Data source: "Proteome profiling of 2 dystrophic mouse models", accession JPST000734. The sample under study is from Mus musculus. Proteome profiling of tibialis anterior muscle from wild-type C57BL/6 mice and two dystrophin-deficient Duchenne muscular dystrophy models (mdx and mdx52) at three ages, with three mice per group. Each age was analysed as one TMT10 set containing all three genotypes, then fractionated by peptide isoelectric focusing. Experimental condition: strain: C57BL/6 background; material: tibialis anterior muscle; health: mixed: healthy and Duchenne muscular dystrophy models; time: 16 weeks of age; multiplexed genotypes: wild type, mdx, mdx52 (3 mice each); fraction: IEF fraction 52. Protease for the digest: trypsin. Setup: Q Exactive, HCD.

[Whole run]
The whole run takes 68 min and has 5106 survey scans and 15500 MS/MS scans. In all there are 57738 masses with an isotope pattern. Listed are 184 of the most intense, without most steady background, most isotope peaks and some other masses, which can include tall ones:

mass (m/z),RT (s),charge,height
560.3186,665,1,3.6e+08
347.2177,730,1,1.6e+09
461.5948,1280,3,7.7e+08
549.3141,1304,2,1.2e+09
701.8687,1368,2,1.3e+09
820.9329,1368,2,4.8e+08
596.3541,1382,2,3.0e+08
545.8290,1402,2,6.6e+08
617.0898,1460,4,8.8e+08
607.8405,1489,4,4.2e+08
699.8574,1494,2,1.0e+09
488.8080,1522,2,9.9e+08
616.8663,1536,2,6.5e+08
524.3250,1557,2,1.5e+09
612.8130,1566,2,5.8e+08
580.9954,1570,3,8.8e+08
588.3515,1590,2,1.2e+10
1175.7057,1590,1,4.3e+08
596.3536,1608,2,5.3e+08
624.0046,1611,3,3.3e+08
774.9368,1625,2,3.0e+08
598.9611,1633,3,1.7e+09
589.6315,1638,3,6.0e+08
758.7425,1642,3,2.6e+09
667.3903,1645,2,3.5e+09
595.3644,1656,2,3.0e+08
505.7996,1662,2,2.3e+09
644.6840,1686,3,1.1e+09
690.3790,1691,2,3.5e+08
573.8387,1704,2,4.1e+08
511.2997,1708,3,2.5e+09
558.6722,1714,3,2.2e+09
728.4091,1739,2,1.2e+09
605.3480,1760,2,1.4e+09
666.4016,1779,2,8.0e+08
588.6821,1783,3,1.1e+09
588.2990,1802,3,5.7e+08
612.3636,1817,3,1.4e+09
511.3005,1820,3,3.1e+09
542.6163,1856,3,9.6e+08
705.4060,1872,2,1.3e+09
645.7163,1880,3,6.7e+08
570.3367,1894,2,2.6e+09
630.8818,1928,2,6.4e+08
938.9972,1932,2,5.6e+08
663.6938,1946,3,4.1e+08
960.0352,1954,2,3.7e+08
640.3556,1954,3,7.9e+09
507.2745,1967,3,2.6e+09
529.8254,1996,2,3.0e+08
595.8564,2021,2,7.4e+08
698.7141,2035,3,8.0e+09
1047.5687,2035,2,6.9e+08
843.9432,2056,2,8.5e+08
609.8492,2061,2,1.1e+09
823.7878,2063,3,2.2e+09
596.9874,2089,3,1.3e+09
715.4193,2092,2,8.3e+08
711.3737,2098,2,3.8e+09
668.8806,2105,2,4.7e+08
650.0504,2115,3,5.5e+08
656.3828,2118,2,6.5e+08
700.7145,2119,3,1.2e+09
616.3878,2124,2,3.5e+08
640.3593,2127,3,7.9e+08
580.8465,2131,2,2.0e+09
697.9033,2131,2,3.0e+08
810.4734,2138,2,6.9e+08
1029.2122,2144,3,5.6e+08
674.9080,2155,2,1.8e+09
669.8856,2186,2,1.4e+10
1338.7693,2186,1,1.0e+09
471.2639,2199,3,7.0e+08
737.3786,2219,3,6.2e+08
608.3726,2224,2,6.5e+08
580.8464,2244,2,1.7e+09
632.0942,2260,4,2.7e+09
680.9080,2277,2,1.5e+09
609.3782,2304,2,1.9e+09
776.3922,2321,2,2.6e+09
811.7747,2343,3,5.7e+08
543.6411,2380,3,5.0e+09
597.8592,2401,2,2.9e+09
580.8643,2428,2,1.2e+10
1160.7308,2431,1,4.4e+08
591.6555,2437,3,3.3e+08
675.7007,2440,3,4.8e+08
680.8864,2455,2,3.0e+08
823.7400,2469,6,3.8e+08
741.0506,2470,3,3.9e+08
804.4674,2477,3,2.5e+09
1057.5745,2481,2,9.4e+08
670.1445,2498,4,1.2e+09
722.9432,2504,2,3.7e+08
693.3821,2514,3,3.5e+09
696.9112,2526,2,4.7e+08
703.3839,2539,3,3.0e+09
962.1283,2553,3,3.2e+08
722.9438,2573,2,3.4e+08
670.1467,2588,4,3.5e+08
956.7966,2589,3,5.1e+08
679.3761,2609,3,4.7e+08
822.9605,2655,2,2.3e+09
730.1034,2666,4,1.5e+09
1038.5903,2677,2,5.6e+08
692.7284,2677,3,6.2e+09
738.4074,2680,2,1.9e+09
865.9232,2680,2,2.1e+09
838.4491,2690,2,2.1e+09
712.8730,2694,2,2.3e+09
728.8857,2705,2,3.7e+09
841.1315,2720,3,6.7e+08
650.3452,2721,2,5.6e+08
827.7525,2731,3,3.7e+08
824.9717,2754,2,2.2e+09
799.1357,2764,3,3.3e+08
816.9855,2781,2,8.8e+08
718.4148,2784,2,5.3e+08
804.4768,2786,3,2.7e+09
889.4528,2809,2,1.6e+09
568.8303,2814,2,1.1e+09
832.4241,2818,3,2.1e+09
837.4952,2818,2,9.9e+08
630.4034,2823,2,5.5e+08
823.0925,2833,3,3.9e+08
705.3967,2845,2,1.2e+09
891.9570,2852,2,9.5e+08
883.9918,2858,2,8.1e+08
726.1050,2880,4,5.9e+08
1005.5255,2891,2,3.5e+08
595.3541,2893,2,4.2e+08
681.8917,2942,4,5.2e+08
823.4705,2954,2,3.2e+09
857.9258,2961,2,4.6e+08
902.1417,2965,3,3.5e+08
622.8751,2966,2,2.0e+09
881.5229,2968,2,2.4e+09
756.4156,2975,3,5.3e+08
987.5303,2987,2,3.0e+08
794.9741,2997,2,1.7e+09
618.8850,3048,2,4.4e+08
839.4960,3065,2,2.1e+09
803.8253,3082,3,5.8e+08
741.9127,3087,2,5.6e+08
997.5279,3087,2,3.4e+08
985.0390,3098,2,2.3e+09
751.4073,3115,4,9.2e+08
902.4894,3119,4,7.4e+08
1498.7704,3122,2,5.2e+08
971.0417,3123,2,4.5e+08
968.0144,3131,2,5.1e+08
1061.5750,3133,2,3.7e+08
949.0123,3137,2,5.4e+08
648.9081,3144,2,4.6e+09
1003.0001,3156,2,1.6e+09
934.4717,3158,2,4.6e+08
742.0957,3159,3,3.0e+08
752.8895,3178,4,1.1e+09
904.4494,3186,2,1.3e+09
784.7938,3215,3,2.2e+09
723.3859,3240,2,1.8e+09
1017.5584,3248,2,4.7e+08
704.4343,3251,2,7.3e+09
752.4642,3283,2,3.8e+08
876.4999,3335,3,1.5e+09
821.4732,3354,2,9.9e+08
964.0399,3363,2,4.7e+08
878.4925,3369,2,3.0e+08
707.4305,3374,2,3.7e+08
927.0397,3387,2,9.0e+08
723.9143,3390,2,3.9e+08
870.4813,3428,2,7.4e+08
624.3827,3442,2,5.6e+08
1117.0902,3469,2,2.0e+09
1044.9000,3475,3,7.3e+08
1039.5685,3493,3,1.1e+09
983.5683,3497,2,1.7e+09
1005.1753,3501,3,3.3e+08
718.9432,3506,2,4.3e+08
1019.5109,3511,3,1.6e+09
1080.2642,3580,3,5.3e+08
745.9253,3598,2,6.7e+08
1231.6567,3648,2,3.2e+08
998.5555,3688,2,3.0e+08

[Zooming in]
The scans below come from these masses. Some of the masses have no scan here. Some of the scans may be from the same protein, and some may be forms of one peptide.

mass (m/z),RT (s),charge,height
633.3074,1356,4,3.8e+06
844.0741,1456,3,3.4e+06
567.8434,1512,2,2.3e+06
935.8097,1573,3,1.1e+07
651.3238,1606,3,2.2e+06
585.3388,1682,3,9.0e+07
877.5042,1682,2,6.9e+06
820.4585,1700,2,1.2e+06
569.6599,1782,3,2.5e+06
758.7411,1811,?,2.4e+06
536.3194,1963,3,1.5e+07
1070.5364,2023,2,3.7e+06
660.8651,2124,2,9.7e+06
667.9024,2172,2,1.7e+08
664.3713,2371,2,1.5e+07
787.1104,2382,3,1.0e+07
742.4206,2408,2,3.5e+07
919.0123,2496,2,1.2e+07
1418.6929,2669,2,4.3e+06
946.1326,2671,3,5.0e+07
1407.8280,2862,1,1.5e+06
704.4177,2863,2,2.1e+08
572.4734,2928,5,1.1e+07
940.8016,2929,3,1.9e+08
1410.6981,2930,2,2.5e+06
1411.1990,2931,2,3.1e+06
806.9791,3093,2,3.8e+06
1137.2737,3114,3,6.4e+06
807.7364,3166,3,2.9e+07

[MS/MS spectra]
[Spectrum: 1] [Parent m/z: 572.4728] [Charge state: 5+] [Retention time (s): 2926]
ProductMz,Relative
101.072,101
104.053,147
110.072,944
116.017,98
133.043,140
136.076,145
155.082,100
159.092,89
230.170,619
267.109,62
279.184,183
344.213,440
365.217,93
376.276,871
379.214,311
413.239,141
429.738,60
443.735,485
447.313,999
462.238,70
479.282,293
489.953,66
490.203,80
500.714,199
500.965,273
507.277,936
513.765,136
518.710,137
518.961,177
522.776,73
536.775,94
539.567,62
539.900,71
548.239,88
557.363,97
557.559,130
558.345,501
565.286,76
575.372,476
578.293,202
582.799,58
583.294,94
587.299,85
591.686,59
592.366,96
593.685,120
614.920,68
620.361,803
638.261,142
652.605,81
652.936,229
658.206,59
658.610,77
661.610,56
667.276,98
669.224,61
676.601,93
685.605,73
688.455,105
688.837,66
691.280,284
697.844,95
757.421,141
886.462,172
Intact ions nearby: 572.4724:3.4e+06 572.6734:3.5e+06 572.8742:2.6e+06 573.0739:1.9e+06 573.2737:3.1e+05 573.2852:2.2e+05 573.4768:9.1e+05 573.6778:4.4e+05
Annotation:
| m/z | ion |
|---|---|
| 376.276 | y1 |
| 447.313 | y2 |
| 575.372 | y3 |
| 688.455 | y4 |
| 697.844 | y10++ |
| 344.213 | b1 |
| 507.277 | b2 |
| 620.361 | b3 |
| 757.421 | b4 |
| 379.214 | b4++ |
| 886.462 | b5 |
| 443.735 | b5++ |
| 536.775 | b6++ |
| 587.299 | b7++ |
| 557.363 | y3-H2O |
| 558.345 | y3-NH3 |
| 462.238 | y6-NH3++ |
| 582.799 | y8-H2O++ |
| 583.294 | y8-NH3++ |
| 688.837 | y10-H2O++ |
| 578.293 | b7-H2O++ |
| 479.282 | a2 |
| 592.366 | a3 |
| 267.109 | int HE |
| 101.072 | imm(Q) |
| 104.053 | imm(M) |
| 110.072 | imm(H) |
| 133.043 | imm(C(cam)) |
| 136.076 | imm(Y) |
| 159.092 | imm(W) |
| 230.170 | whole tag |
Best hit: (tmt)-NYLHEWTC(cam)MPDQNDVIQAK(tmt), carrying a calcium ion in place of two protons (+37.947 Da) at an undetermined site - probable, 90%

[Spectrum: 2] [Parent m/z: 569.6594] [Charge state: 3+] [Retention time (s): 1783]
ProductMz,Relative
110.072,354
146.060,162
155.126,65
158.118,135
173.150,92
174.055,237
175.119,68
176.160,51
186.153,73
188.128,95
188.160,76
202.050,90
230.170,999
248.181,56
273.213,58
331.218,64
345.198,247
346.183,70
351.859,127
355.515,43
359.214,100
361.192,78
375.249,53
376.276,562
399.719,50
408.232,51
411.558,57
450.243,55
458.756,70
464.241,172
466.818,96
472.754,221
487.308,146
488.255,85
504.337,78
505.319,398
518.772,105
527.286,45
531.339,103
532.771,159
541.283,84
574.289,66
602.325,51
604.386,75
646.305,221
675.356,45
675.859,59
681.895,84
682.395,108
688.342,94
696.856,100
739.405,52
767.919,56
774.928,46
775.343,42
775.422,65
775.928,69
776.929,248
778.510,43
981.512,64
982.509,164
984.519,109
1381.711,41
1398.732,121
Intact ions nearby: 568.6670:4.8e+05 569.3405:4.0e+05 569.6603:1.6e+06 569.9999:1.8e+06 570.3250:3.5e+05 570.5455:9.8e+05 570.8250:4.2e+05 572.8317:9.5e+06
Annotation:
| m/z | ion |
|---|---|
| 376.276 | y1 |
| 504.337 | y2 |
| 466.818 | y4++ |
| 531.339 | y5++ |
| 681.895 | y7++ |
| 345.198 | b1 |
| 646.305 | b3 |
| 775.343 | b4 |
| 602.325 | b6++ |
| 487.308 | y2-NH3 |
| 230.170 | whole tag |
| 682.395 | y7++ 13C |
Best hit: (tmt)-DWDEAK(tmt)QK(tmt) - probable, 95%

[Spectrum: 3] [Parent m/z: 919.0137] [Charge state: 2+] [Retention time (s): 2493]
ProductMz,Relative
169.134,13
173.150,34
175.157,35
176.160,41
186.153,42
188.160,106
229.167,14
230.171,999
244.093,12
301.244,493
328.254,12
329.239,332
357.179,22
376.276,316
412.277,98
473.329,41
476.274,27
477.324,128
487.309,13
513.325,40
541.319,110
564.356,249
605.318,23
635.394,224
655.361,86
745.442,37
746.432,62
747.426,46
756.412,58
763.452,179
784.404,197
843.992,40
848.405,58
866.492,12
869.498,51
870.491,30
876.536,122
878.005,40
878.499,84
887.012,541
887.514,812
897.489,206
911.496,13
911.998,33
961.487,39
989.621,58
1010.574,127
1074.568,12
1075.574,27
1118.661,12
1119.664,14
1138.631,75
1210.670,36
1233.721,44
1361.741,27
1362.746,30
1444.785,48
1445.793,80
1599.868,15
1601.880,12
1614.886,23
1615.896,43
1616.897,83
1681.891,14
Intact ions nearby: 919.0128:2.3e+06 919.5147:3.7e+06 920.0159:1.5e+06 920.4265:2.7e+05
Annotation:
| m/z | ion |
|---|---|
| 376.276 | y1 |
| 477.324 | y2 |
| 564.356 | y3 |
| 635.394 | y4 |
| 763.452 | y5 |
| 876.536 | y6 |
| 989.621 | y7 |
| 1118.661 | y8 |
| 1361.741 | y10 |
| 329.239 | b1 |
| 476.274 | b2 |
| 605.318 | b3 |
| 848.405 | b5 |
| 961.487 | b6 |
| 1074.568 | b7 |
| 745.442 | y5-H2O |
| 746.432 | y5-NH3 |
| 1444.785 | y11-CH4SO |
| 412.277 | b2-CH4SO |
| 541.319 | b3-CH4SO |
| 655.361 | b4-CH4SO |
| 784.404 | b5-CH4SO |
| 897.489 | b6-CH4SO |
| 1010.574 | b7-CH4SO |
| 1138.631 | b8-CH4SO |
| 301.244 | a1 |
| 887.012 | precursor-CH4SO++ |
| 357.179 | int NEL |
| 230.171 | whole tag |
| 887.514 | precursor-CH4SO++ 13C |
| 1119.664 | y8 13C |
| 1362.746 | y10 13C |
| 1445.793 | y11-CH4SO 13C |
Best hit: (tmt)-VM(ox)ENELIQASTK(tmt) - secure, 99%

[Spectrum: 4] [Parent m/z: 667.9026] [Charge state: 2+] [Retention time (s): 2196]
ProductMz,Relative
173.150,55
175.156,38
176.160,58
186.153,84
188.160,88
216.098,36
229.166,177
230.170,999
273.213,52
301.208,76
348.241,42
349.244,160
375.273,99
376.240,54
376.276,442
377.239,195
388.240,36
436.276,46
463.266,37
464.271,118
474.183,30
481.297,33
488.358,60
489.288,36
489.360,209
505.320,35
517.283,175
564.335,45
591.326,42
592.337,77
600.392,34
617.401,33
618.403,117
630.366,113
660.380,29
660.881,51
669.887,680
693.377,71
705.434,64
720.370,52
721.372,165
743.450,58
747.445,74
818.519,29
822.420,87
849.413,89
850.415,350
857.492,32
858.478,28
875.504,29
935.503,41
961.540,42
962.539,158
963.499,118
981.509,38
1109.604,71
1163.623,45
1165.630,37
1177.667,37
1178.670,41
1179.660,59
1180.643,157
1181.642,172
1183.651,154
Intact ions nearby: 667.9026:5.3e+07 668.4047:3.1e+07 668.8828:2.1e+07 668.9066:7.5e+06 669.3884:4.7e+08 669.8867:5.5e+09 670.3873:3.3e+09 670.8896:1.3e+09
Annotation:
| m/z | ion |
|---|---|
| 376.276 | y1 |
| 505.320 | y2 |
| 705.434 | y4 |
| 818.519 | y5 |
| 301.208 | b1 |
| 388.240 | b2 |
| 517.283 | b3 |
| 630.366 | b4 |
| 743.450 | b5 |
| 273.213 | a1 |
| 489.288 | a3 |
| 230.170 | whole tag |
Best hit: (tmt)-ASEIISEK(tmt) - secure, 99%

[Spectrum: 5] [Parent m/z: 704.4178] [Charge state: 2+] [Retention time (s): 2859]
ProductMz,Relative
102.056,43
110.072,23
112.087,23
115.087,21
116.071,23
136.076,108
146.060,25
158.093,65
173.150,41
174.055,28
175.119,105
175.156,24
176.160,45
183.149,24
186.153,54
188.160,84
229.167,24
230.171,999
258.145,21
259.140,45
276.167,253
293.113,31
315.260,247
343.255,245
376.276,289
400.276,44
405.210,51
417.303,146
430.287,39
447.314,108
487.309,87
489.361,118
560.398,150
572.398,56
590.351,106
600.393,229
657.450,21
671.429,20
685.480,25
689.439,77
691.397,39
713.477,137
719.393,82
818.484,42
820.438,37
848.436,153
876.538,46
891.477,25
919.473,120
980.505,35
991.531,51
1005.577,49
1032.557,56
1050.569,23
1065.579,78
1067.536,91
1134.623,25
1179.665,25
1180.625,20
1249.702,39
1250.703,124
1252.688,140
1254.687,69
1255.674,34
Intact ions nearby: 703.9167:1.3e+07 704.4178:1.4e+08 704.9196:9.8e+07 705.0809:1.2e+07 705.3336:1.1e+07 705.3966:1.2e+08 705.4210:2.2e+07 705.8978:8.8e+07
Annotation:
| m/z | ion |
|---|---|
| 376.276 | y1 |
| 489.361 | y2 |
| 560.398 | y3 |
| 689.439 | y4 |
| 818.484 | y5 |
| 1065.579 | y7 |
| 343.255 | b1 |
| 400.276 | b2 |
| 590.351 | b3 |
| 719.393 | b4 |
| 848.436 | b5 |
| 919.473 | b6 |
| 1032.557 | b7 |
| 671.429 | y4-H2O |
| 991.531 | y6-NH3 |
| 315.260 | a1 |
| 691.397 | a4 |
| 820.438 | a5 |
| 891.477 | a6 |
| 102.056 | imm(E) |
| 230.171 | whole tag |
Best hit: (tmt)-LGW(kyn)EEALK(tmt) - probable, 90%

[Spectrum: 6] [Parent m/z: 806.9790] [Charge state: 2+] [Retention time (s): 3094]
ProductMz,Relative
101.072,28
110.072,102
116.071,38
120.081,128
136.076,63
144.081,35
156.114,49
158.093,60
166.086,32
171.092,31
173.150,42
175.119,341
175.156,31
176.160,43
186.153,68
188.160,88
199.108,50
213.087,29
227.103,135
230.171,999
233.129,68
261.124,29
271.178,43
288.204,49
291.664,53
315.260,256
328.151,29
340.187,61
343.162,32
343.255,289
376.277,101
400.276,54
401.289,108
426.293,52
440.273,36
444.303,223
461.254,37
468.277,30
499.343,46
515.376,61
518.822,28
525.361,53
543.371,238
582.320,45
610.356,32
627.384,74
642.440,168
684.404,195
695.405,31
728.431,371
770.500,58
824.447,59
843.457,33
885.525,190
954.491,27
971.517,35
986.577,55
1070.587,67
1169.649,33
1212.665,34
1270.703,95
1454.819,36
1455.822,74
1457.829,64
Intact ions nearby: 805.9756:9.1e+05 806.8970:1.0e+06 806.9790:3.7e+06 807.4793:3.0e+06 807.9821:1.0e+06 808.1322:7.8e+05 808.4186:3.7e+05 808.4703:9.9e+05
Annotation:
| m/z | ion |
|---|---|
| 175.119 | y1 |
| 288.204 | y2 |
| 401.289 | y3 |
| 627.384 | y5 |
| 728.431 | y6 |
| 843.457 | y7 |
| 971.517 | y8 |
| 1070.587 | y9 |
| 1169.649 | y10 |
| 1270.703 | y11 |
| 343.255 | b1 |
| 444.303 | b2 |
| 543.371 | b3 |
| 642.440 | b4 |
| 770.500 | b5 |
| 885.525 | b6 |
| 986.577 | b7 |
| 1212.665 | b9 |
| 158.093 | y1-NH3 |
| 271.178 | y2-NH3 |
| 610.356 | y5-NH3 |
| 954.491 | y8-NH3 |
| 426.293 | b2-H2O |
| 525.361 | b3-H2O |
| 315.260 | a1 |
| 515.376 | a3 |
| 199.108 | int TP |
| 227.103 | int PE |
| 328.151 | int TPE |
| 340.187 | int PEI |
| 343.162 | int VQD |
| 101.072 | imm(Q) |
| 230.171 | whole tag |
Best hit: (tmt)-ITVVQDTPEILR - secure, 99%

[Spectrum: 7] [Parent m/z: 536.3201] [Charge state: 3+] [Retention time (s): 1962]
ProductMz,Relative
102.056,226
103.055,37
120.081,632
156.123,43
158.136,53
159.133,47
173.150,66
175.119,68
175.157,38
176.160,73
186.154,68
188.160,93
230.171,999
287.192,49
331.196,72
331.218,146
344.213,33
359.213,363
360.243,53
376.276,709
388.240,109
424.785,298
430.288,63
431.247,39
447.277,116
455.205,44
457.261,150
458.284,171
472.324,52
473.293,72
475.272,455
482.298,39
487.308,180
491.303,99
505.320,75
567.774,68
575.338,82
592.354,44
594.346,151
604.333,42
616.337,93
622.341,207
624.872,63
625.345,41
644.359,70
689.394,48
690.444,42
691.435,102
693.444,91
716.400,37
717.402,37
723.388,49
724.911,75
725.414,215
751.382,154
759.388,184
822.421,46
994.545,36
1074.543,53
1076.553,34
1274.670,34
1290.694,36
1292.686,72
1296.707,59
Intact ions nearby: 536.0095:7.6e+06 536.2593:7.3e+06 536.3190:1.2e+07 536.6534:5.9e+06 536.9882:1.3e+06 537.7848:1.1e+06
Annotation:
| m/z | ion |
|---|---|
| 376.276 | y1 |
| 491.303 | y2 |
| 424.785 | y3++ |
| 482.298 | y4++ |
| 575.338 | y5++ |
| 624.872 | y6++ |
| 359.213 | b1 |
| 458.284 | b2 |
| 644.359 | b3 |
| 759.388 | b4 |
| 616.337 | b6++ |
| 473.293 | y2-H2O |
| 331.218 | a1 |
| 430.288 | a2 |
| 102.056 | imm(E) |
| 230.171 | whole tag |
Best hit: (tmt)-EVWDK(tmt)DK(tmt) - secure, 99%

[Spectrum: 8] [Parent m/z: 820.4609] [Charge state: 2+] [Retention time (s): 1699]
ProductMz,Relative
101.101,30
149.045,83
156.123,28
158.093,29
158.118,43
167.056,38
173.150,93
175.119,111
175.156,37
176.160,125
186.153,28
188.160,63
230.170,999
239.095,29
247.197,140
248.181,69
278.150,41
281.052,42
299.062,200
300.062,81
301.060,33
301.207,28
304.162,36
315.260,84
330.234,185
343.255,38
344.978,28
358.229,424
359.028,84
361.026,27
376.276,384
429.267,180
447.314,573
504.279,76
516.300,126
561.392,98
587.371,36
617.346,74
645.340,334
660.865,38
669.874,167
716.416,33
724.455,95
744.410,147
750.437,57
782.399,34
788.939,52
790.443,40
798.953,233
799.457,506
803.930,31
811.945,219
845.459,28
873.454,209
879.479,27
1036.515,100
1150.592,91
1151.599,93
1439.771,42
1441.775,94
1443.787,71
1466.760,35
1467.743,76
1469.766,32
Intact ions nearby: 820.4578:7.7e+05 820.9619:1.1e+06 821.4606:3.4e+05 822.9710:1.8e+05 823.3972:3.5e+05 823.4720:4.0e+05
Annotation:
| m/z | ion |
|---|---|
| 376.276 | y1 |
| 447.314 | y2 |
| 358.229 | b1 |
| 429.267 | b2 |
| 516.300 | b3 |
| 645.340 | b4 |
| 744.410 | b5 |
| 873.454 | b6 |
| 1036.515 | b7 |
| 330.234 | a1 |
| 617.346 | a4 |
| 716.416 | a5 |
| 845.459 | a6 |
| 230.170 | whole tag |
Best hit: (tmt)-QASEVEYRAK(tmt) isolated at M+1 - probable, 90%

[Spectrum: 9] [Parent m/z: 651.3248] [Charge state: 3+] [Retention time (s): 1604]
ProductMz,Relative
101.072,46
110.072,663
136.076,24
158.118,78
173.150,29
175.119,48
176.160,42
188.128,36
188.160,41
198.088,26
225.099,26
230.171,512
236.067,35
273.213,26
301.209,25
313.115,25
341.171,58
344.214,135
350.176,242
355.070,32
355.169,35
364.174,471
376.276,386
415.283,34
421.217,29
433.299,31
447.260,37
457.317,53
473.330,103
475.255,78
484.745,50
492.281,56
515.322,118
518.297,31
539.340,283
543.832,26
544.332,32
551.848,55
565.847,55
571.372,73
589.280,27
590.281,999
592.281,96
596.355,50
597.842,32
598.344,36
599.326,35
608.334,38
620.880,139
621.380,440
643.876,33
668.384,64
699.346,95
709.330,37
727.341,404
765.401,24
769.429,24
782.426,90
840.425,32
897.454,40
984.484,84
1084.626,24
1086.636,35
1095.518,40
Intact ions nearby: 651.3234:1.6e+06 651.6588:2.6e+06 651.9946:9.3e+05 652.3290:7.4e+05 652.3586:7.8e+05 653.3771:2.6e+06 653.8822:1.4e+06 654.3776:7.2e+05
Annotation:
| m/z | ion |
|---|---|
| 376.276 | y1 |
| 539.340 | y2 |
| 668.384 | y3 |
| 782.426 | y4 |
| 897.454 | y5 |
| 984.484 | y6 |
| 344.214 | b1 |
| 475.255 | b2 |
| 590.281 | b3 |
| 727.341 | b4 |
| 364.174 | b4++ |
| 840.425 | b5 |
| 484.745 | b6++ |
| 765.401 | y4-NH3 |
| 1095.518 | y7-NH3 |
| 709.330 | b4-H2O |
| 355.169 | b4-H2O++ |
| 447.260 | a2 |
| 699.346 | a4 |
| 101.072 | imm(Q) |
| 110.072 | imm(H) |
| 136.076 | imm(Y) |
| 230.171 | whole tag |
Best hit: (tmt)-NMN(deam)HIQSDNEYK(tmt) - secure, 99%

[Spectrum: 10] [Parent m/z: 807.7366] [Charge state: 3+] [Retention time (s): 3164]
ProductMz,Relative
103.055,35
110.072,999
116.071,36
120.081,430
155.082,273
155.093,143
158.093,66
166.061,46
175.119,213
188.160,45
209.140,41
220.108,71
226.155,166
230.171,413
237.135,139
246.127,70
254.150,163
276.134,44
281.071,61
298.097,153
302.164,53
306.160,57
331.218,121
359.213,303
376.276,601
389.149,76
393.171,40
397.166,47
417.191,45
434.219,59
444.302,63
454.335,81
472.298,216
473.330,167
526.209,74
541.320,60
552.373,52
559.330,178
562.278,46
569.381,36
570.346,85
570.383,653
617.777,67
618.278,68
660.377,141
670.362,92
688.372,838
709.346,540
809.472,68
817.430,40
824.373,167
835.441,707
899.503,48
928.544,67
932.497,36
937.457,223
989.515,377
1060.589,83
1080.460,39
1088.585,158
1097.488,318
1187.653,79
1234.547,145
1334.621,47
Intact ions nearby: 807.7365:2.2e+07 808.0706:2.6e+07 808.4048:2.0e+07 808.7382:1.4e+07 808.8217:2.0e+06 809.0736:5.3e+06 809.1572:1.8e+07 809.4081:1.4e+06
Annotation:
| m/z | ion |
|---|---|
| 175.119 | y1 |
| 306.160 | y2 |
| 434.219 | y3 |
| 562.278 | y4 |
| 709.346 | y5 |
| 824.373 | y6 |
| 937.457 | y7 |
| 1097.488 | y8 |
| 1234.547 | y9 |
| 617.777 | y9++ |
| 359.213 | b1 |
| 472.298 | b2 |
| 559.330 | b3 |
| 688.372 | b4 |
| 835.441 | b5 |
| 932.497 | b6 |
| 989.515 | b7 |
| 1088.585 | b8 |
| 1187.653 | b9 |
| 158.093 | y1-NH3 |
| 417.191 | y3-NH3 |
| 1080.460 | y8-NH3 |
| 541.320 | b3-H2O |
| 670.362 | b4-H2O |
| 817.430 | b5-H2O |
| 331.218 | a1 |
| 444.302 | a2 |
| 660.377 | a4 |
| 1060.589 | a8 |
| 155.082 | int PG |
| 209.140 | int VH-CO |
| 237.135 | int VH |
| 254.150 | int PGV |
| 276.134 | int FQ |
| 298.097 | int HC(cam) |
| 389.149 | int C(cam)LD |
| 397.166 | int VHC(cam) |
| 526.209 | int HC(cam)LD |
| 110.072 | imm(H) |
| 120.081 | imm(F) |
| 230.171 | whole tag |
| 618.278 | y9++ 13C |
Best hit: (tmt)-EISEFPGVVHC(cam)LDFQQMR - secure, 99%

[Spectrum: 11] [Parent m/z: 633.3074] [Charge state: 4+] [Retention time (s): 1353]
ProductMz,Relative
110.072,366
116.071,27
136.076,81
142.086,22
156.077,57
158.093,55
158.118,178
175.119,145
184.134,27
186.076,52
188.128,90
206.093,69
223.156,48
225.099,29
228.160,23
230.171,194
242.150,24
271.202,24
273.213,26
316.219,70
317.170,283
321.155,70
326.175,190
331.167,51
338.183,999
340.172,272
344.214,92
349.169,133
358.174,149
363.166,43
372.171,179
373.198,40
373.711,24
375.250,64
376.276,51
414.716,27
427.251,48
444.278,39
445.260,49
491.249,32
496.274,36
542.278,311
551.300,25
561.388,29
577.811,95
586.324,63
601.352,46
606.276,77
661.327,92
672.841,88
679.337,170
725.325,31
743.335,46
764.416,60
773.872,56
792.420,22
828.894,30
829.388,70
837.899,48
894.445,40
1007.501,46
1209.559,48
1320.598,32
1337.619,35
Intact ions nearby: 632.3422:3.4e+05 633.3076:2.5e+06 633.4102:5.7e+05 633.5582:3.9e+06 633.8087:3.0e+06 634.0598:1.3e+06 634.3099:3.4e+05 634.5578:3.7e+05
Annotation:
| m/z | ion |
|---|---|
| 175.119 | y1 |
| 338.183 | y2 |
| 551.300 | y6++ |
| 672.841 | y8++ |
| 773.872 | y10++ |
| 837.899 | y11++ |
| 894.445 | y12++ |
| 344.214 | b1 |
| 491.249 | b2 |
| 606.276 | b3 |
| 743.335 | b4 |
| 372.171 | b4++ |
| 158.093 | y1-NH3 |
| 321.155 | y2-NH3 |
| 828.894 | y11-H2O++ |
| 829.388 | y11-NH3++ |
| 427.251 | b2-CH4SO |
| 542.278 | b3-CH4SO |
| 679.337 | b4-CH4SO |
| 725.325 | b4-H2O |
| 363.166 | b4-H2O++ |
| 792.420 | b5-CH4SO |
| 316.219 | a1 |
| 242.150 | int IQ |
| 601.352 | int K(tmt)QD |
| 764.416 | int NEYK(tmt) |
| 110.072 | imm(H) |
| 136.076 | imm(Y) |
| 230.171 | whole tag |
Best hit: (tmt)-NM(ox)N(deam)HIQSDNEYK(tmt)QDYR - secure, 99%

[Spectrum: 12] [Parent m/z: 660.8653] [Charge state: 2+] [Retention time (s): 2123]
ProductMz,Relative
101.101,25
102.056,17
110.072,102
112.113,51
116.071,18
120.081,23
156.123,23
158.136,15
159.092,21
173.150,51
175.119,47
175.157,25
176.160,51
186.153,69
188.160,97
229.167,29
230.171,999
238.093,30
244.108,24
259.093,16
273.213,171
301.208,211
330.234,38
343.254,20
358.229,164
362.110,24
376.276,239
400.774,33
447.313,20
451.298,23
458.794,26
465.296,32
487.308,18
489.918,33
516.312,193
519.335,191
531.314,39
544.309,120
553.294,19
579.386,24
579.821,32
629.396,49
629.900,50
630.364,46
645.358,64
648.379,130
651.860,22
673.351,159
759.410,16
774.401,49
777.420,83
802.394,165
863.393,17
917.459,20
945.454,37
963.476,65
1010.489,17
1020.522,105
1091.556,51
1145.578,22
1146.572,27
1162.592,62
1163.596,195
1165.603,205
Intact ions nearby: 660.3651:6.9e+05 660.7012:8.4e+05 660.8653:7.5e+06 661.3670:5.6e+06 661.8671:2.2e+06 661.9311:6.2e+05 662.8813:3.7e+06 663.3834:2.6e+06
Annotation:
| m/z | ion |
|---|---|
| 376.276 | y1 |
| 519.335 | y2 |
| 648.379 | y3 |
| 777.420 | y4 |
| 1020.522 | y6 |
| 301.208 | b1 |
| 358.229 | b2 |
| 544.309 | b3 |
| 673.351 | b4 |
| 802.394 | b5 |
| 945.454 | b6 |
| 630.364 | y3-H2O |
| 759.410 | y4-H2O |
| 273.213 | a1 |
| 330.234 | a2 |
| 516.312 | a3 |
| 645.358 | a4 |
| 774.401 | a5 |
| 917.459 | a6 |
| 651.860 | precursor-H2O++ |
| 244.108 | int GW |
| 259.093 | int EE |
| 102.056 | imm(E) |
| 159.092 | imm(W) |
| 230.171 | whole tag |
Best hit: (tmt)-AGWEEE(me)K(tmt) - probable, 90%

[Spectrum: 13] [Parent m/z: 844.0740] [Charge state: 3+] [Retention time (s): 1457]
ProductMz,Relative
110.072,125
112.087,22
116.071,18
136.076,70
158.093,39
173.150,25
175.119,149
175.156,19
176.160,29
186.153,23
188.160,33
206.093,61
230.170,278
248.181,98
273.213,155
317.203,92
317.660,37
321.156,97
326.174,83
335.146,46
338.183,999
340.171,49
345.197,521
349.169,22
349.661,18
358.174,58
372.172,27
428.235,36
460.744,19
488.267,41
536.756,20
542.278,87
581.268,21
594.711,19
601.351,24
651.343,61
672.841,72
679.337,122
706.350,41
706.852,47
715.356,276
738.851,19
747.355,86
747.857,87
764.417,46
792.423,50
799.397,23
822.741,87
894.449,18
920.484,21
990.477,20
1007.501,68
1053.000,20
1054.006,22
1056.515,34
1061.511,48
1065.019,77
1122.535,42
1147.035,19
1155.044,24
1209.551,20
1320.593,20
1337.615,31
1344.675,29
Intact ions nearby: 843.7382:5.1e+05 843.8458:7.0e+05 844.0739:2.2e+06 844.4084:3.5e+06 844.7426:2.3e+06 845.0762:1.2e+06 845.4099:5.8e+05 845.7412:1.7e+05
Same neutral mass as scan 11, at another charge, but 2 min later. A modification may sit on another residue here, which would move the fragments between the two sites. Shared peaks include that scan's b4++, y1, y2, y8++ and y12++.
Annotation:
| m/z | ion |
|---|---|
| 175.119 | y1 |
| 338.183 | y2 |
| 581.268 | y4 |
| 1344.675 | y8 |
| 672.841 | y8++ |
| 894.449 | y12++ |
| 345.197 | b1 |
| 372.172 | b4++ |
| 158.093 | y1-NH3 |
| 321.156 | y2-NH3 |
| 428.235 | b2-CH4SO |
| 542.278 | b3-CH4SO |
| 679.337 | b4-CH4SO |
| 792.423 | b5-CH4SO |
| 920.484 | b6-CH4SO |
| 1122.535 | b8-CH4SO |
| 317.203 | a1 |
| 822.741 | precursor-CH4SO+++ |
| 601.351 | int K(tmt)QD |
| 764.417 | int NEYK(tmt) |
| 110.072 | imm(H) |
| 112.087 | imm(R-NH3) |
| 136.076 | imm(Y) |
| 230.170 | whole tag |
Best hit: (tmt)-N(deam)M(ox)NHIQSDNEYK(tmt)QDYR - uncertain, 60%

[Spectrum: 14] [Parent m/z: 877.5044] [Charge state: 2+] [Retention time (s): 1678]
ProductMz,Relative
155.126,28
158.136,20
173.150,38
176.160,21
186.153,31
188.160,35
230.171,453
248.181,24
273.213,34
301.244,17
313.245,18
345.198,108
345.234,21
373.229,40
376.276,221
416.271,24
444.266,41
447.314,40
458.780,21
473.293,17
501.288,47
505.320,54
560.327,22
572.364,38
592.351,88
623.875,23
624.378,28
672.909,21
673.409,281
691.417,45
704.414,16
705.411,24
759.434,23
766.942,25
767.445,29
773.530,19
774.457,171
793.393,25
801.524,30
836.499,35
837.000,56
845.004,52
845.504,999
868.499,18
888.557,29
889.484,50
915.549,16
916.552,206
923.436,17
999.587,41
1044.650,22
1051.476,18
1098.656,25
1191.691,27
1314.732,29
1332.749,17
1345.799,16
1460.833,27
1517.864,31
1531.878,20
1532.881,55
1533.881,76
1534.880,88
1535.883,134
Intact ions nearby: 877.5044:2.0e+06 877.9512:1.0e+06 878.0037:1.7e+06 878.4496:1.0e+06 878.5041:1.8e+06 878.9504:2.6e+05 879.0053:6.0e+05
Annotation:
| m/z | ion |
|---|---|
| 376.276 | y1 |
| 505.320 | y2 |
| 592.351 | y3 |
| 691.417 | y4 |
| 705.411 | y8++ |
| 345.198 | b1 |
| 444.266 | b2 |
| 801.524 | b3 |
| 916.552 | b4 |
| 458.780 | b4++ |
| 673.409 | y4-H2O |
| 774.457 | y5-CH4SO |
| 889.484 | y6-CH4SO |
| 999.587 | b5-CH4SO |
| 1098.656 | b6-CH4SO |
| 1314.732 | b8-CH4SO |
| 416.271 | a2 |
| 773.530 | a3 |
| 888.557 | a4 |
| 845.504 | precursor-CH4SO++ |
| 868.499 | precursor-H2O++ |
| 572.364 | int VK(tmt)D |
| 230.171 | whole tag |
Best hit: (tmt)-DVK(tmt)DM(ox)VSEK(tmt) - secure, 99%

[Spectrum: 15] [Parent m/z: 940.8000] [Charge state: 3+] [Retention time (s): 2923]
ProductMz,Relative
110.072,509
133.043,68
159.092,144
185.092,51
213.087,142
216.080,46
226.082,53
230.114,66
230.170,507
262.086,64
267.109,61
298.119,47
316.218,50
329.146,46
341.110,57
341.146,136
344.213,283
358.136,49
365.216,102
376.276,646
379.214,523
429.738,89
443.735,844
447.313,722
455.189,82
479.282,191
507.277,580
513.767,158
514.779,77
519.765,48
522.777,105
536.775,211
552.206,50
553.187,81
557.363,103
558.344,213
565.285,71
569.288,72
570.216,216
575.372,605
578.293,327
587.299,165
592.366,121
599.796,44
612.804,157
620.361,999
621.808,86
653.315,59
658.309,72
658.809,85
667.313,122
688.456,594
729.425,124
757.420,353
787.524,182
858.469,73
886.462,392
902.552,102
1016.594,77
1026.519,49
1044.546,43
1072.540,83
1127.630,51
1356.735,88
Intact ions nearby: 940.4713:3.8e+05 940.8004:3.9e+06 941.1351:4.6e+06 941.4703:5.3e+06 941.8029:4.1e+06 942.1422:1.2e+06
Against scan 1, this peptide measures about 37.95 Da lighter. Shared peaks include scan 1's b5, b5++, b6++, b7++, y1, y2, y3 and y4.
Annotation:
| m/z | ion |
|---|---|
| 376.276 | y1 |
| 447.313 | y2 |
| 575.372 | y3 |
| 688.456 | y4 |
| 787.524 | y5 |
| 902.552 | y6 |
| 1016.594 | y7 |
| 1356.735 | y10 |
| 344.213 | b1 |
| 507.277 | b2 |
| 620.361 | b3 |
| 757.420 | b4 |
| 379.214 | b4++ |
| 886.462 | b5 |
| 443.735 | b5++ |
| 1072.540 | b6 |
| 536.775 | b6++ |
| 587.299 | b7++ |
| 667.313 | b8++ |
| 557.363 | y3-H2O |
| 558.344 | y3-NH3 |
| 1127.630 | y8-NH3 |
| 578.293 | b7-H2O++ |
| 658.309 | b8-H2O++ |
| 316.218 | a1 |
| 479.282 | a2 |
| 592.366 | a3 |
| 729.425 | a4 |
| 858.469 | a5 |
| 1044.546 | a6 |
| 185.092 | int PD-CO |
| 213.087 | int PD |
| 262.086 | int TC(cam) |
| 267.109 | int HE |
| 329.146 | int NDV |
| 341.146 | int PDQ |
| 358.136 | int DQN |
| 455.189 | int PDQN |
| 570.216 | int PDQND |
| 110.072 | imm(H) |
| 133.043 | imm(C(cam)) |
| 159.092 | imm(W) |
| 230.170 | whole tag |
| 658.809 | b8-H2O++ 13C |
Best hit: (tmt)-NYLHEWTC(cam)MPDQNDVIQAK(tmt) - secure, 99%

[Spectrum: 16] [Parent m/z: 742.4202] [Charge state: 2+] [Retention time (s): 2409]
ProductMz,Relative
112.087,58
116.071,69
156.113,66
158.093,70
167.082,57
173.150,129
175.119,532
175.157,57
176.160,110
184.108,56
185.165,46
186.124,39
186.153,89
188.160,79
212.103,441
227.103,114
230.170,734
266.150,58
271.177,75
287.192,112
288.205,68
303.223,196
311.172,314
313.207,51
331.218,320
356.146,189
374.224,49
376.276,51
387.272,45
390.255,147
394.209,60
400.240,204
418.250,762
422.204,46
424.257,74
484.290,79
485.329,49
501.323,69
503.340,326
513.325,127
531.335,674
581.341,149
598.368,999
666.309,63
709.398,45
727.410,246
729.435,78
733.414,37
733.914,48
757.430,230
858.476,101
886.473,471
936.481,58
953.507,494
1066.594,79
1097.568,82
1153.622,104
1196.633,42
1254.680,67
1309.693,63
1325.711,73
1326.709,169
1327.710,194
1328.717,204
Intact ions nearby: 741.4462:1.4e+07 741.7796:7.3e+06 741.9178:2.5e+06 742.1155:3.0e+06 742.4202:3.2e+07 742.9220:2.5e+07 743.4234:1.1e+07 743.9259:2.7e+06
Annotation:
| m/z | ion |
|---|---|
| 175.119 | y1 |
| 288.205 | y2 |
| 387.272 | y3 |
| 598.368 | y5 |
| 727.410 | y6 |
| 953.507 | y8 |
| 1066.594 | y9 |
| 1153.622 | y10 |
| 331.218 | b1 |
| 418.250 | b2 |
| 531.335 | b3 |
| 757.430 | b5 |
| 886.473 | b6 |
| 1097.568 | b8 |
| 1196.633 | b9 |
| 158.093 | y1-NH3 |
| 271.177 | y2-NH3 |
| 484.290 | y4-NH3 |
| 581.341 | y5-NH3 |
| 709.398 | y6-H2O |
| 936.481 | y8-NH3 |
| 400.240 | b2-H2O |
| 513.325 | b3-H2O |
| 303.223 | a1 |
| 390.255 | a2 |
| 503.340 | a3 |
| 729.435 | a5 |
| 858.476 | a6 |
| 733.414 | precursor-H2O++ |
| 733.914 | precursor-NH3++ |
| 184.108 | int PN-CO |
| 212.103 | int PN |
| 227.103 | int PE |
| 311.172 | int PNV |
| 356.146 | int PEE |
| 424.257 | int PNVI |
| 666.309 | int PEEPNV |
| 112.087 | imm(R-NH3) |
| 230.170 | whole tag |
Best hit: (tmt)-TSLPEEPNVIR - secure, 99%

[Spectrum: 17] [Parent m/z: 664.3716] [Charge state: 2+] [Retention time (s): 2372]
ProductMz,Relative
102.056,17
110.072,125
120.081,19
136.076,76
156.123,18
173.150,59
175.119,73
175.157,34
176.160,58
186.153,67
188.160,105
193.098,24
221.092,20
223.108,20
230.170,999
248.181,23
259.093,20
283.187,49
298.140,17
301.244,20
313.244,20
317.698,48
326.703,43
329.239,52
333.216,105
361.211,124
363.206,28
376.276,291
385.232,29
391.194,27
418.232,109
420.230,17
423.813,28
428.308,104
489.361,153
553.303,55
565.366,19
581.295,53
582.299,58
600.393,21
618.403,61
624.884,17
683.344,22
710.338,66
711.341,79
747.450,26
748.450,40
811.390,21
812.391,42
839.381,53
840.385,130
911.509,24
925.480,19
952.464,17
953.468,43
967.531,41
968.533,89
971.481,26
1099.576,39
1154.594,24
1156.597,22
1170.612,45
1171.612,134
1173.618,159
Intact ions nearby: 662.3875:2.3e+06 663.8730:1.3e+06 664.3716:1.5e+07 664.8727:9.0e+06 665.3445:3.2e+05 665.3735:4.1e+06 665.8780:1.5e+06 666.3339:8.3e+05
Annotation:
| m/z | ion |
|---|---|
| 376.276 | y1 |
| 489.361 | y2 |
| 618.403 | y3 |
| 747.450 | y4 |
| 967.531 | y6 |
| 361.211 | b1 |
| 418.232 | b2 |
| 581.295 | b3 |
| 710.338 | b4 |
| 839.381 | b5 |
| 952.464 | b6 |
| 600.393 | y3-H2O |
| 333.216 | a1 |
| 553.303 | a3 |
| 811.390 | a5 |
| 102.056 | imm(E) |
| 136.076 | imm(Y) |
| 230.170 | whole tag |
Best hit: (tmt)-MGYEELK(tmt) - secure, 99%

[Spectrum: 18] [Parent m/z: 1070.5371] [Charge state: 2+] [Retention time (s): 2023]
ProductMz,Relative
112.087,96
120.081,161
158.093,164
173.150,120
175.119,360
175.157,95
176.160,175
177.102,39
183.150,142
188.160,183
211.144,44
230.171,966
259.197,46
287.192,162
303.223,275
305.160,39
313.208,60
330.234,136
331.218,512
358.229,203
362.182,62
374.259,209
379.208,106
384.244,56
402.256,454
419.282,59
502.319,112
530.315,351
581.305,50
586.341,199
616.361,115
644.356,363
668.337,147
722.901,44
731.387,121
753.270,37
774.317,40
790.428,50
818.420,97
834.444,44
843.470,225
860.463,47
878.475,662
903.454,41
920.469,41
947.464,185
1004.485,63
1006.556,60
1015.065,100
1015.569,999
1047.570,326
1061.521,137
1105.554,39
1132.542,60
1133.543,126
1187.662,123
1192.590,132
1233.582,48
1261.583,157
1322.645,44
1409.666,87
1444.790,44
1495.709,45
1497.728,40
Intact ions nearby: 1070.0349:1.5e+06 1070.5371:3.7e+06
Annotation:
| m/z | ion |
|---|---|
| 175.119 | y1 |
| 379.208 | y3 |
| 581.305 | y5 |
| 668.337 | y6 |
| 878.475 | y8 |
| 1192.590 | y11 |
| 1495.709 | y14 |
| 331.218 | b1 |
| 402.256 | b2 |
| 530.315 | b3 |
| 644.356 | b4 |
| 731.387 | b5 |
| 818.420 | b6 |
| 947.464 | b7 |
| 1004.485 | b8 |
| 1132.542 | b9 |
| 1261.583 | b10 |
| 158.093 | y1-NH3 |
| 305.160 | y2-NH3 |
| 362.182 | y3-NH3 |
| 860.463 | y8-H2O |
| 384.244 | b2-H2O |
| 303.223 | a1 |
| 374.259 | a2 |
| 502.319 | a3 |
| 616.361 | a4 |
| 790.428 | a6 |
| 1061.521 | precursor-NH3++ |
| 183.150 | int PI-CO |
| 211.144 | int PI |
| 112.087 | imm(R-NH3) |
| 120.081 | imm(F) |
| 230.171 | whole tag |
| 1133.543 | b9 13C |
Best hit: (tmt)-TAQNSSEGQEPISTTGFR isolated at M+1 - secure, 99%

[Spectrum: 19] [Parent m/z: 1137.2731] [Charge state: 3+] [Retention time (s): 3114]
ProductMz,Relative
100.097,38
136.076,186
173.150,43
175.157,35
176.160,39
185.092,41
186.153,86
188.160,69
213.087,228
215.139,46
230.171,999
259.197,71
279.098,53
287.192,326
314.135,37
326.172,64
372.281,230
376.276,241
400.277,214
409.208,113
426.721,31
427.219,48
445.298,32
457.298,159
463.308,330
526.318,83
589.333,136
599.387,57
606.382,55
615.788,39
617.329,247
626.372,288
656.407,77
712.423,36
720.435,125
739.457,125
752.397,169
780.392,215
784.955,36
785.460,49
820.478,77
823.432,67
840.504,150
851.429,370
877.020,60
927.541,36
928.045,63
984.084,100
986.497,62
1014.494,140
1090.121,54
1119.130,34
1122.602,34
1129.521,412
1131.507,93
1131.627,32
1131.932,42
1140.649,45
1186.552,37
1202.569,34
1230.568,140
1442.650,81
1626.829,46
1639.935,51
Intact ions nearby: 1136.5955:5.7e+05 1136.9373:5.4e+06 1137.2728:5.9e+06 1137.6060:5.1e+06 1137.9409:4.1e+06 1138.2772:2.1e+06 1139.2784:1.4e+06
Annotation:
| m/z | ion |
|---|---|
| 376.276 | y1 |
| 463.308 | y2 |
| 626.372 | y3 |
| 739.457 | y4 |
| 840.504 | y5 |
| 599.387 | y6++ |
| 656.407 | y7++ |
| 720.435 | y8++ |
| 784.955 | y9++ |
| 1639.935 | y10 |
| 820.478 | y10++ |
| 877.020 | y11++ |
| 927.541 | y12++ |
| 984.084 | y13++ |
| 1090.121 | y15++ |
| 1140.649 | y16++ |
| 287.192 | b1 |
| 400.277 | b2 |
| 457.298 | b3 |
| 617.329 | b4 |
| 780.392 | b5 |
| 851.429 | b6 |
| 1014.494 | b7 |
| 1129.521 | b8 |
| 1230.568 | b9 |
| 1442.650 | b11 |
| 445.298 | y2-H2O |
| 259.197 | a1 |
| 372.281 | a2 |
| 589.333 | a4 |
| 752.397 | a5 |
| 823.432 | a6 |
| 986.497 | a7 |
| 1202.569 | a9 |
| 185.092 | int PD-CO |
| 213.087 | int PD |
| 215.139 | int LT |
| 279.098 | int YD |
| 314.135 | int DTP |
| 326.172 | int PDL |
| 427.219 | int TPDL |
| 136.076 | imm(Y) |
| 230.171 | whole tag |
| 785.460 | y9++ 13C |
| 928.045 | y12++ 13C |
Best hit: (tmt)-GIGC(cam)YAYDTPDLTLAEQNK(tmt)TLYSK(tmt) isolated at M+1 - secure, 99%

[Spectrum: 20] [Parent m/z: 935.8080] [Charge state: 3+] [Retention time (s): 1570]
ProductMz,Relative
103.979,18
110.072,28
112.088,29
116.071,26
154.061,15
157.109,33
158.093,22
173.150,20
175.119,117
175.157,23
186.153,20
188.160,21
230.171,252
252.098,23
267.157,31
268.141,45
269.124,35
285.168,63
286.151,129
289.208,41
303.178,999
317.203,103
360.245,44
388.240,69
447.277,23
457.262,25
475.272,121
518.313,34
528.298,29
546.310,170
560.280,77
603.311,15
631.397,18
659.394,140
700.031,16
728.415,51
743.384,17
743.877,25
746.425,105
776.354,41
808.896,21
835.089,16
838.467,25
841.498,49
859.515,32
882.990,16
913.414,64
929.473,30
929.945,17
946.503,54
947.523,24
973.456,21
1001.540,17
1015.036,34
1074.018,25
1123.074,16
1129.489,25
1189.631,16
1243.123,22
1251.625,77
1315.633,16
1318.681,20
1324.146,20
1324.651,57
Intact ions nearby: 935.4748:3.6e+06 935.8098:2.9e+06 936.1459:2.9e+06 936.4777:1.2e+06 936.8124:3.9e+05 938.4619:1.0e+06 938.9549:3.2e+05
Annotation:
| m/z | ion |
|---|---|
| 175.119 | y1 |
| 303.178 | y2 |
| 560.280 | y5 |
| 776.354 | y7 |
| 913.414 | y8 |
| 1129.489 | y10 |
| 743.877 | y11++ |
| 929.945 | y15++ |
| 973.456 | y16++ |
| 317.203 | b1 |
| 388.240 | b2 |
| 475.272 | b3 |
| 546.310 | b4 |
| 659.394 | b5 |
| 746.425 | b6 |
| 859.515 | b7 |
| 1189.631 | b11 |
| 1318.681 | b12 |
| 838.467 | b13++ |
| 946.503 | b15++ |
| 1015.036 | b16++ |
| 1123.074 | b18++ |
| 1251.625 | b21++ |
| 157.109 | y1-H2O |
| 158.093 | y1-NH3 |
| 285.168 | y2-H2O |
| 286.151 | y2-NH3 |
| 457.262 | b3-H2O |
| 528.298 | b4-H2O |
| 728.415 | b6-H2O |
| 841.498 | b7-H2O |
| 289.208 | a1 |
| 360.245 | a2 |
| 447.277 | a3 |
| 518.313 | a4 |
| 631.397 | a5 |
| 929.473 | precursor-H2O+++ |
| 110.072 | imm(H) |
| 112.088 | imm(R-NH3) |
| 230.171 | whole tag |
Best hit: (tmt)-SASALSISGGEEK(tmt)SEHSEAADQR isolated at M+1 - secure, 99%

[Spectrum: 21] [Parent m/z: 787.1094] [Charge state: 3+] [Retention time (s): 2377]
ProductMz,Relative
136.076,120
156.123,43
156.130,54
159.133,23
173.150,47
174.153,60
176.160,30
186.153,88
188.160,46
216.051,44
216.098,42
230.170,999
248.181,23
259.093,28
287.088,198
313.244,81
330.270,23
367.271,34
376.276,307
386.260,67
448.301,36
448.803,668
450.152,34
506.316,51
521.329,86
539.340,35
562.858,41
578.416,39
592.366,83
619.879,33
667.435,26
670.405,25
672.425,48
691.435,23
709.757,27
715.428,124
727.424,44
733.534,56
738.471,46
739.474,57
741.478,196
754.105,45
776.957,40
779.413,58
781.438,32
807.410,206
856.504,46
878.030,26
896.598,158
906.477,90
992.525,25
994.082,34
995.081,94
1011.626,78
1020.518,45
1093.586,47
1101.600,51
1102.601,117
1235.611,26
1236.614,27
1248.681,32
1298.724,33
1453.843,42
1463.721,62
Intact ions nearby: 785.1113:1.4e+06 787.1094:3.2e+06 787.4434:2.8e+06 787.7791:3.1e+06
Annotation:
| m/z | ion |
|---|---|
| 376.276 | y1 |
| 733.534 | y2 |
| 367.271 | y2++ |
| 896.598 | y3 |
| 448.803 | y3++ |
| 1011.626 | y4 |
| 506.316 | y4++ |
| 562.858 | y5++ |
| 619.879 | y6++ |
| 670.405 | y7++ |
| 1453.843 | y8 |
| 727.424 | y8++ |
| 776.957 | y9++ |
| 807.410 | b4 |
| 906.477 | b5 |
| 1020.518 | b6 |
| 1235.611 | b8 |
| 1463.721 | b10 |
| 992.525 | b12++ |
| 779.413 | a4 |
| 781.438 | precursor-NH3+++ |
| 136.076 | imm(Y) |
| 230.170 | whole tag |
| 1236.614 | b8 13C |
Best hit: (tmt)-DAYK(succ)VNTNLDYK(tmt)K(tmt) - probable, 85%

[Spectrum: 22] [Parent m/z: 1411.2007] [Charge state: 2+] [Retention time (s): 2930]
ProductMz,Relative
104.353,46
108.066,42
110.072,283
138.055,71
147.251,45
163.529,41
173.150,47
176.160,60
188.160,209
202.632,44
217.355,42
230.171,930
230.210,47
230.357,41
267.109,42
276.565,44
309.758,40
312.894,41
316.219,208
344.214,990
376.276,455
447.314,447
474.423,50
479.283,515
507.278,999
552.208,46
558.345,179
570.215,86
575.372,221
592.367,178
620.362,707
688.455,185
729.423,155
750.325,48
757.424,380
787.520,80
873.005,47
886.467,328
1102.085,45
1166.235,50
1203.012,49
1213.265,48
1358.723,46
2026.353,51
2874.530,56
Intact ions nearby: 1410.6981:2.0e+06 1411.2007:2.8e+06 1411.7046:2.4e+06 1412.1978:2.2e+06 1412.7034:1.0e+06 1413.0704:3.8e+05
Annotation:
| m/z | ion |
|---|---|
| 376.276 | y1 |
| 447.314 | y2 |
| 575.372 | y3 |
| 688.455 | y4 |
| 787.520 | y5 |
| 344.214 | b1 |
| 507.278 | b2 |
| 620.362 | b3 |
| 757.424 | b4 |
| 886.467 | b5 |
| 558.345 | y3-NH3 |
| 316.219 | a1 |
| 479.283 | a2 |
| 592.367 | a3 |
| 729.423 | a4 |
| 267.109 | int HE |
| 570.215 | int PDQND |
| 110.072 | imm(H) |
| 230.171 | whole tag |
Best hit: (tmt)-NYLHEWTC(cam)MPDQNDVIQAK(tmt) isolated at M+1 - secure, 99%

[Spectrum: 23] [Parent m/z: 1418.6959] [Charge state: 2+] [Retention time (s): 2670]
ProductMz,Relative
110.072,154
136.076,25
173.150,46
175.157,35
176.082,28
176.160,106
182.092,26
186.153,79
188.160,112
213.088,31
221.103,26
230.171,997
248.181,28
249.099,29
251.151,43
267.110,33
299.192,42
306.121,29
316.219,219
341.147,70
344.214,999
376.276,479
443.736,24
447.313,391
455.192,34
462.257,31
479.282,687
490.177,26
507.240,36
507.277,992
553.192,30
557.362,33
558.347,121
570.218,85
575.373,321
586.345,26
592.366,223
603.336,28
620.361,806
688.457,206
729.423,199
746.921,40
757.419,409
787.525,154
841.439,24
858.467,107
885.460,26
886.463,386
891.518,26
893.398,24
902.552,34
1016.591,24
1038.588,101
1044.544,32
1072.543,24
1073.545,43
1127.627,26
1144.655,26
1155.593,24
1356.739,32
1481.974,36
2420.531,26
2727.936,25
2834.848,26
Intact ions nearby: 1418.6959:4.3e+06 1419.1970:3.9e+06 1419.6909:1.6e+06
Relative to scan 15, this peptide measures about 16.00 Da heavier. Shared peaks include scan 15's y1, y2, y3, y4, y5, y6, y7 and y10.
Annotation:
| m/z | ion |
|---|---|
| 376.276 | y1 |
| 447.313 | y2 |
| 575.373 | y3 |
| 688.457 | y4 |
| 787.525 | y5 |
| 902.552 | y6 |
| 1016.591 | y7 |
| 1144.655 | y8 |
| 1356.739 | y10 |
| 344.214 | b1 |
| 507.277 | b2 |
| 620.361 | b3 |
| 757.419 | b4 |
| 886.463 | b5 |
| 1072.543 | b6 |
| 557.362 | y3-H2O |
| 558.347 | y3-NH3 |
| 1127.627 | y8-NH3 |
| 603.336 | b3-NH3 |
| 316.219 | a1 |
| 479.282 | a2 |
| 592.366 | a3 |
| 729.423 | a4 |
| 858.467 | a5 |
| 1044.544 | a6 |
| 213.088 | int PD |
| 249.099 | int HE-H2O |
| 251.151 | int LH |
| 267.110 | int HE |
| 341.147 | int PDQ |
| 455.192 | int PDQN |
| 570.218 | int PDQND |
| 110.072 | imm(H) |
| 136.076 | imm(Y) |
| 230.171 | whole tag |
Best hit: (tmt)-NYLHEWTC(cam)M(ox)PDQNDVIQAK(tmt) - secure, 99%

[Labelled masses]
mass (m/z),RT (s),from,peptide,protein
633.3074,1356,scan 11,(tmt)-NM(ox)N(deam)HIQSDNEYK(tmt)QDYR,Neb
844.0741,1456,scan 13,(tmt)-N(deam)M(ox)NHIQSDNEYK(tmt)QDYR (uncertain),"Neb, if the peptide is right"
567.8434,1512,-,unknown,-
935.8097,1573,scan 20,(tmt)-SASALSISGGEEK(tmt)SEHSEAADQR isolated at M+1,Neb
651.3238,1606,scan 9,(tmt)-NMN(deam)HIQSDNEYK(tmt),Neb
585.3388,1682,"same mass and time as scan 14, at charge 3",(tmt)-DVK(tmt)DM(ox)VSEK(tmt),Neb
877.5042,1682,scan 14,(tmt)-DVK(tmt)DM(ox)VSEK(tmt),Neb
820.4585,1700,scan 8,(tmt)-QASEVEYRAK(tmt) isolated at M+1,Neb
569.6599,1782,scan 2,(tmt)-DWDEAK(tmt)QK(tmt),Neb
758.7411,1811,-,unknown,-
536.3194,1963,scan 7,(tmt)-EVWDK(tmt)DK(tmt),Neb
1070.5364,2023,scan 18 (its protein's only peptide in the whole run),(tmt)-TAQNSSEGQEPISTTGFR isolated at M+1,TCAIM (rests on one peptide)
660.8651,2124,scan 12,(tmt)-AGWEEE(me)K(tmt),Neb
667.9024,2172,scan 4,(tmt)-ASEIISEK(tmt),Neb
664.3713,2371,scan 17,(tmt)-MGYEELK(tmt),Neb
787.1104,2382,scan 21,(tmt)-DAYK(succ)VNTNLDYK(tmt)K(tmt),Neb
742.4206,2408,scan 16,(tmt)-TSLPEEPNVIR,Neb
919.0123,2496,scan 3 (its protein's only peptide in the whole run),(tmt)-VM(ox)ENELIQASTK(tmt),TCAIM (rests on one peptide)
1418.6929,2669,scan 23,(tmt)-NYLHEWTC(cam)M(ox)PDQNDVIQAK(tmt),Neb
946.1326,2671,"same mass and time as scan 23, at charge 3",(tmt)-NYLHEWTC(cam)M(ox)PDQNDVIQAK(tmt),Neb
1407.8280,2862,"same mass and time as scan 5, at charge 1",(tmt)-LGW(kyn)EEALK(tmt),Neb
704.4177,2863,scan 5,(tmt)-LGW(kyn)EEALK(tmt),Neb
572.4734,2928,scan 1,(tmt)-NYLHEWTC(cam)MPDQNDVIQAK(tmt) + a calcium ion in place of two protons (+37.947 Da) (site open),Neb
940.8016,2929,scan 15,(tmt)-NYLHEWTC(cam)MPDQNDVIQAK(tmt),Neb
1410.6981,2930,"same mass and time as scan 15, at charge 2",(tmt)-NYLHEWTC(cam)MPDQNDVIQAK(tmt),Neb
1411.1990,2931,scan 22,(tmt)-NYLHEWTC(cam)MPDQNDVIQAK(tmt) isolated at M+1,Neb
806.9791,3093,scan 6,(tmt)-ITVVQDTPEILR,Neb
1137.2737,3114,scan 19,(tmt)-GIGC(cam)YAYDTPDLTLAEQNK(tmt)TLYSK(tmt) isolated at M+1,Neb
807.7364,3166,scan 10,(tmt)-EISEFPGVVHC(cam)LDFQQMR,Neb

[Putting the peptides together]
- Scans 1, 2, 4, 5, 6, 7, 8, 9, 10, 11, 12, 14, 15, 16, 17, 19, 20, 21, 22 and 23: 17 peptides of Nebulin (Neb, A0A571BF58). These scans cover residues 1781-1787, 2153-2168, 2269-2276, 2433-2440, 2512-2518, 4214-4221, 4664-4670, 4807-4825, 5235-5252, 5300-5310, 5945-5953, 6069-6092, 6296-6308, 6513-6522, 6889-6900 and 7392-7414 of its 7523 residues. Scan 13 may belong here too.
- Scans 3 and 18: 2 peptides of T-cell activation inhibitor, mitochondrial (TCAIM, Q66JZ4). These scans cover residues 93-110 and 423-434 of its 499 residues.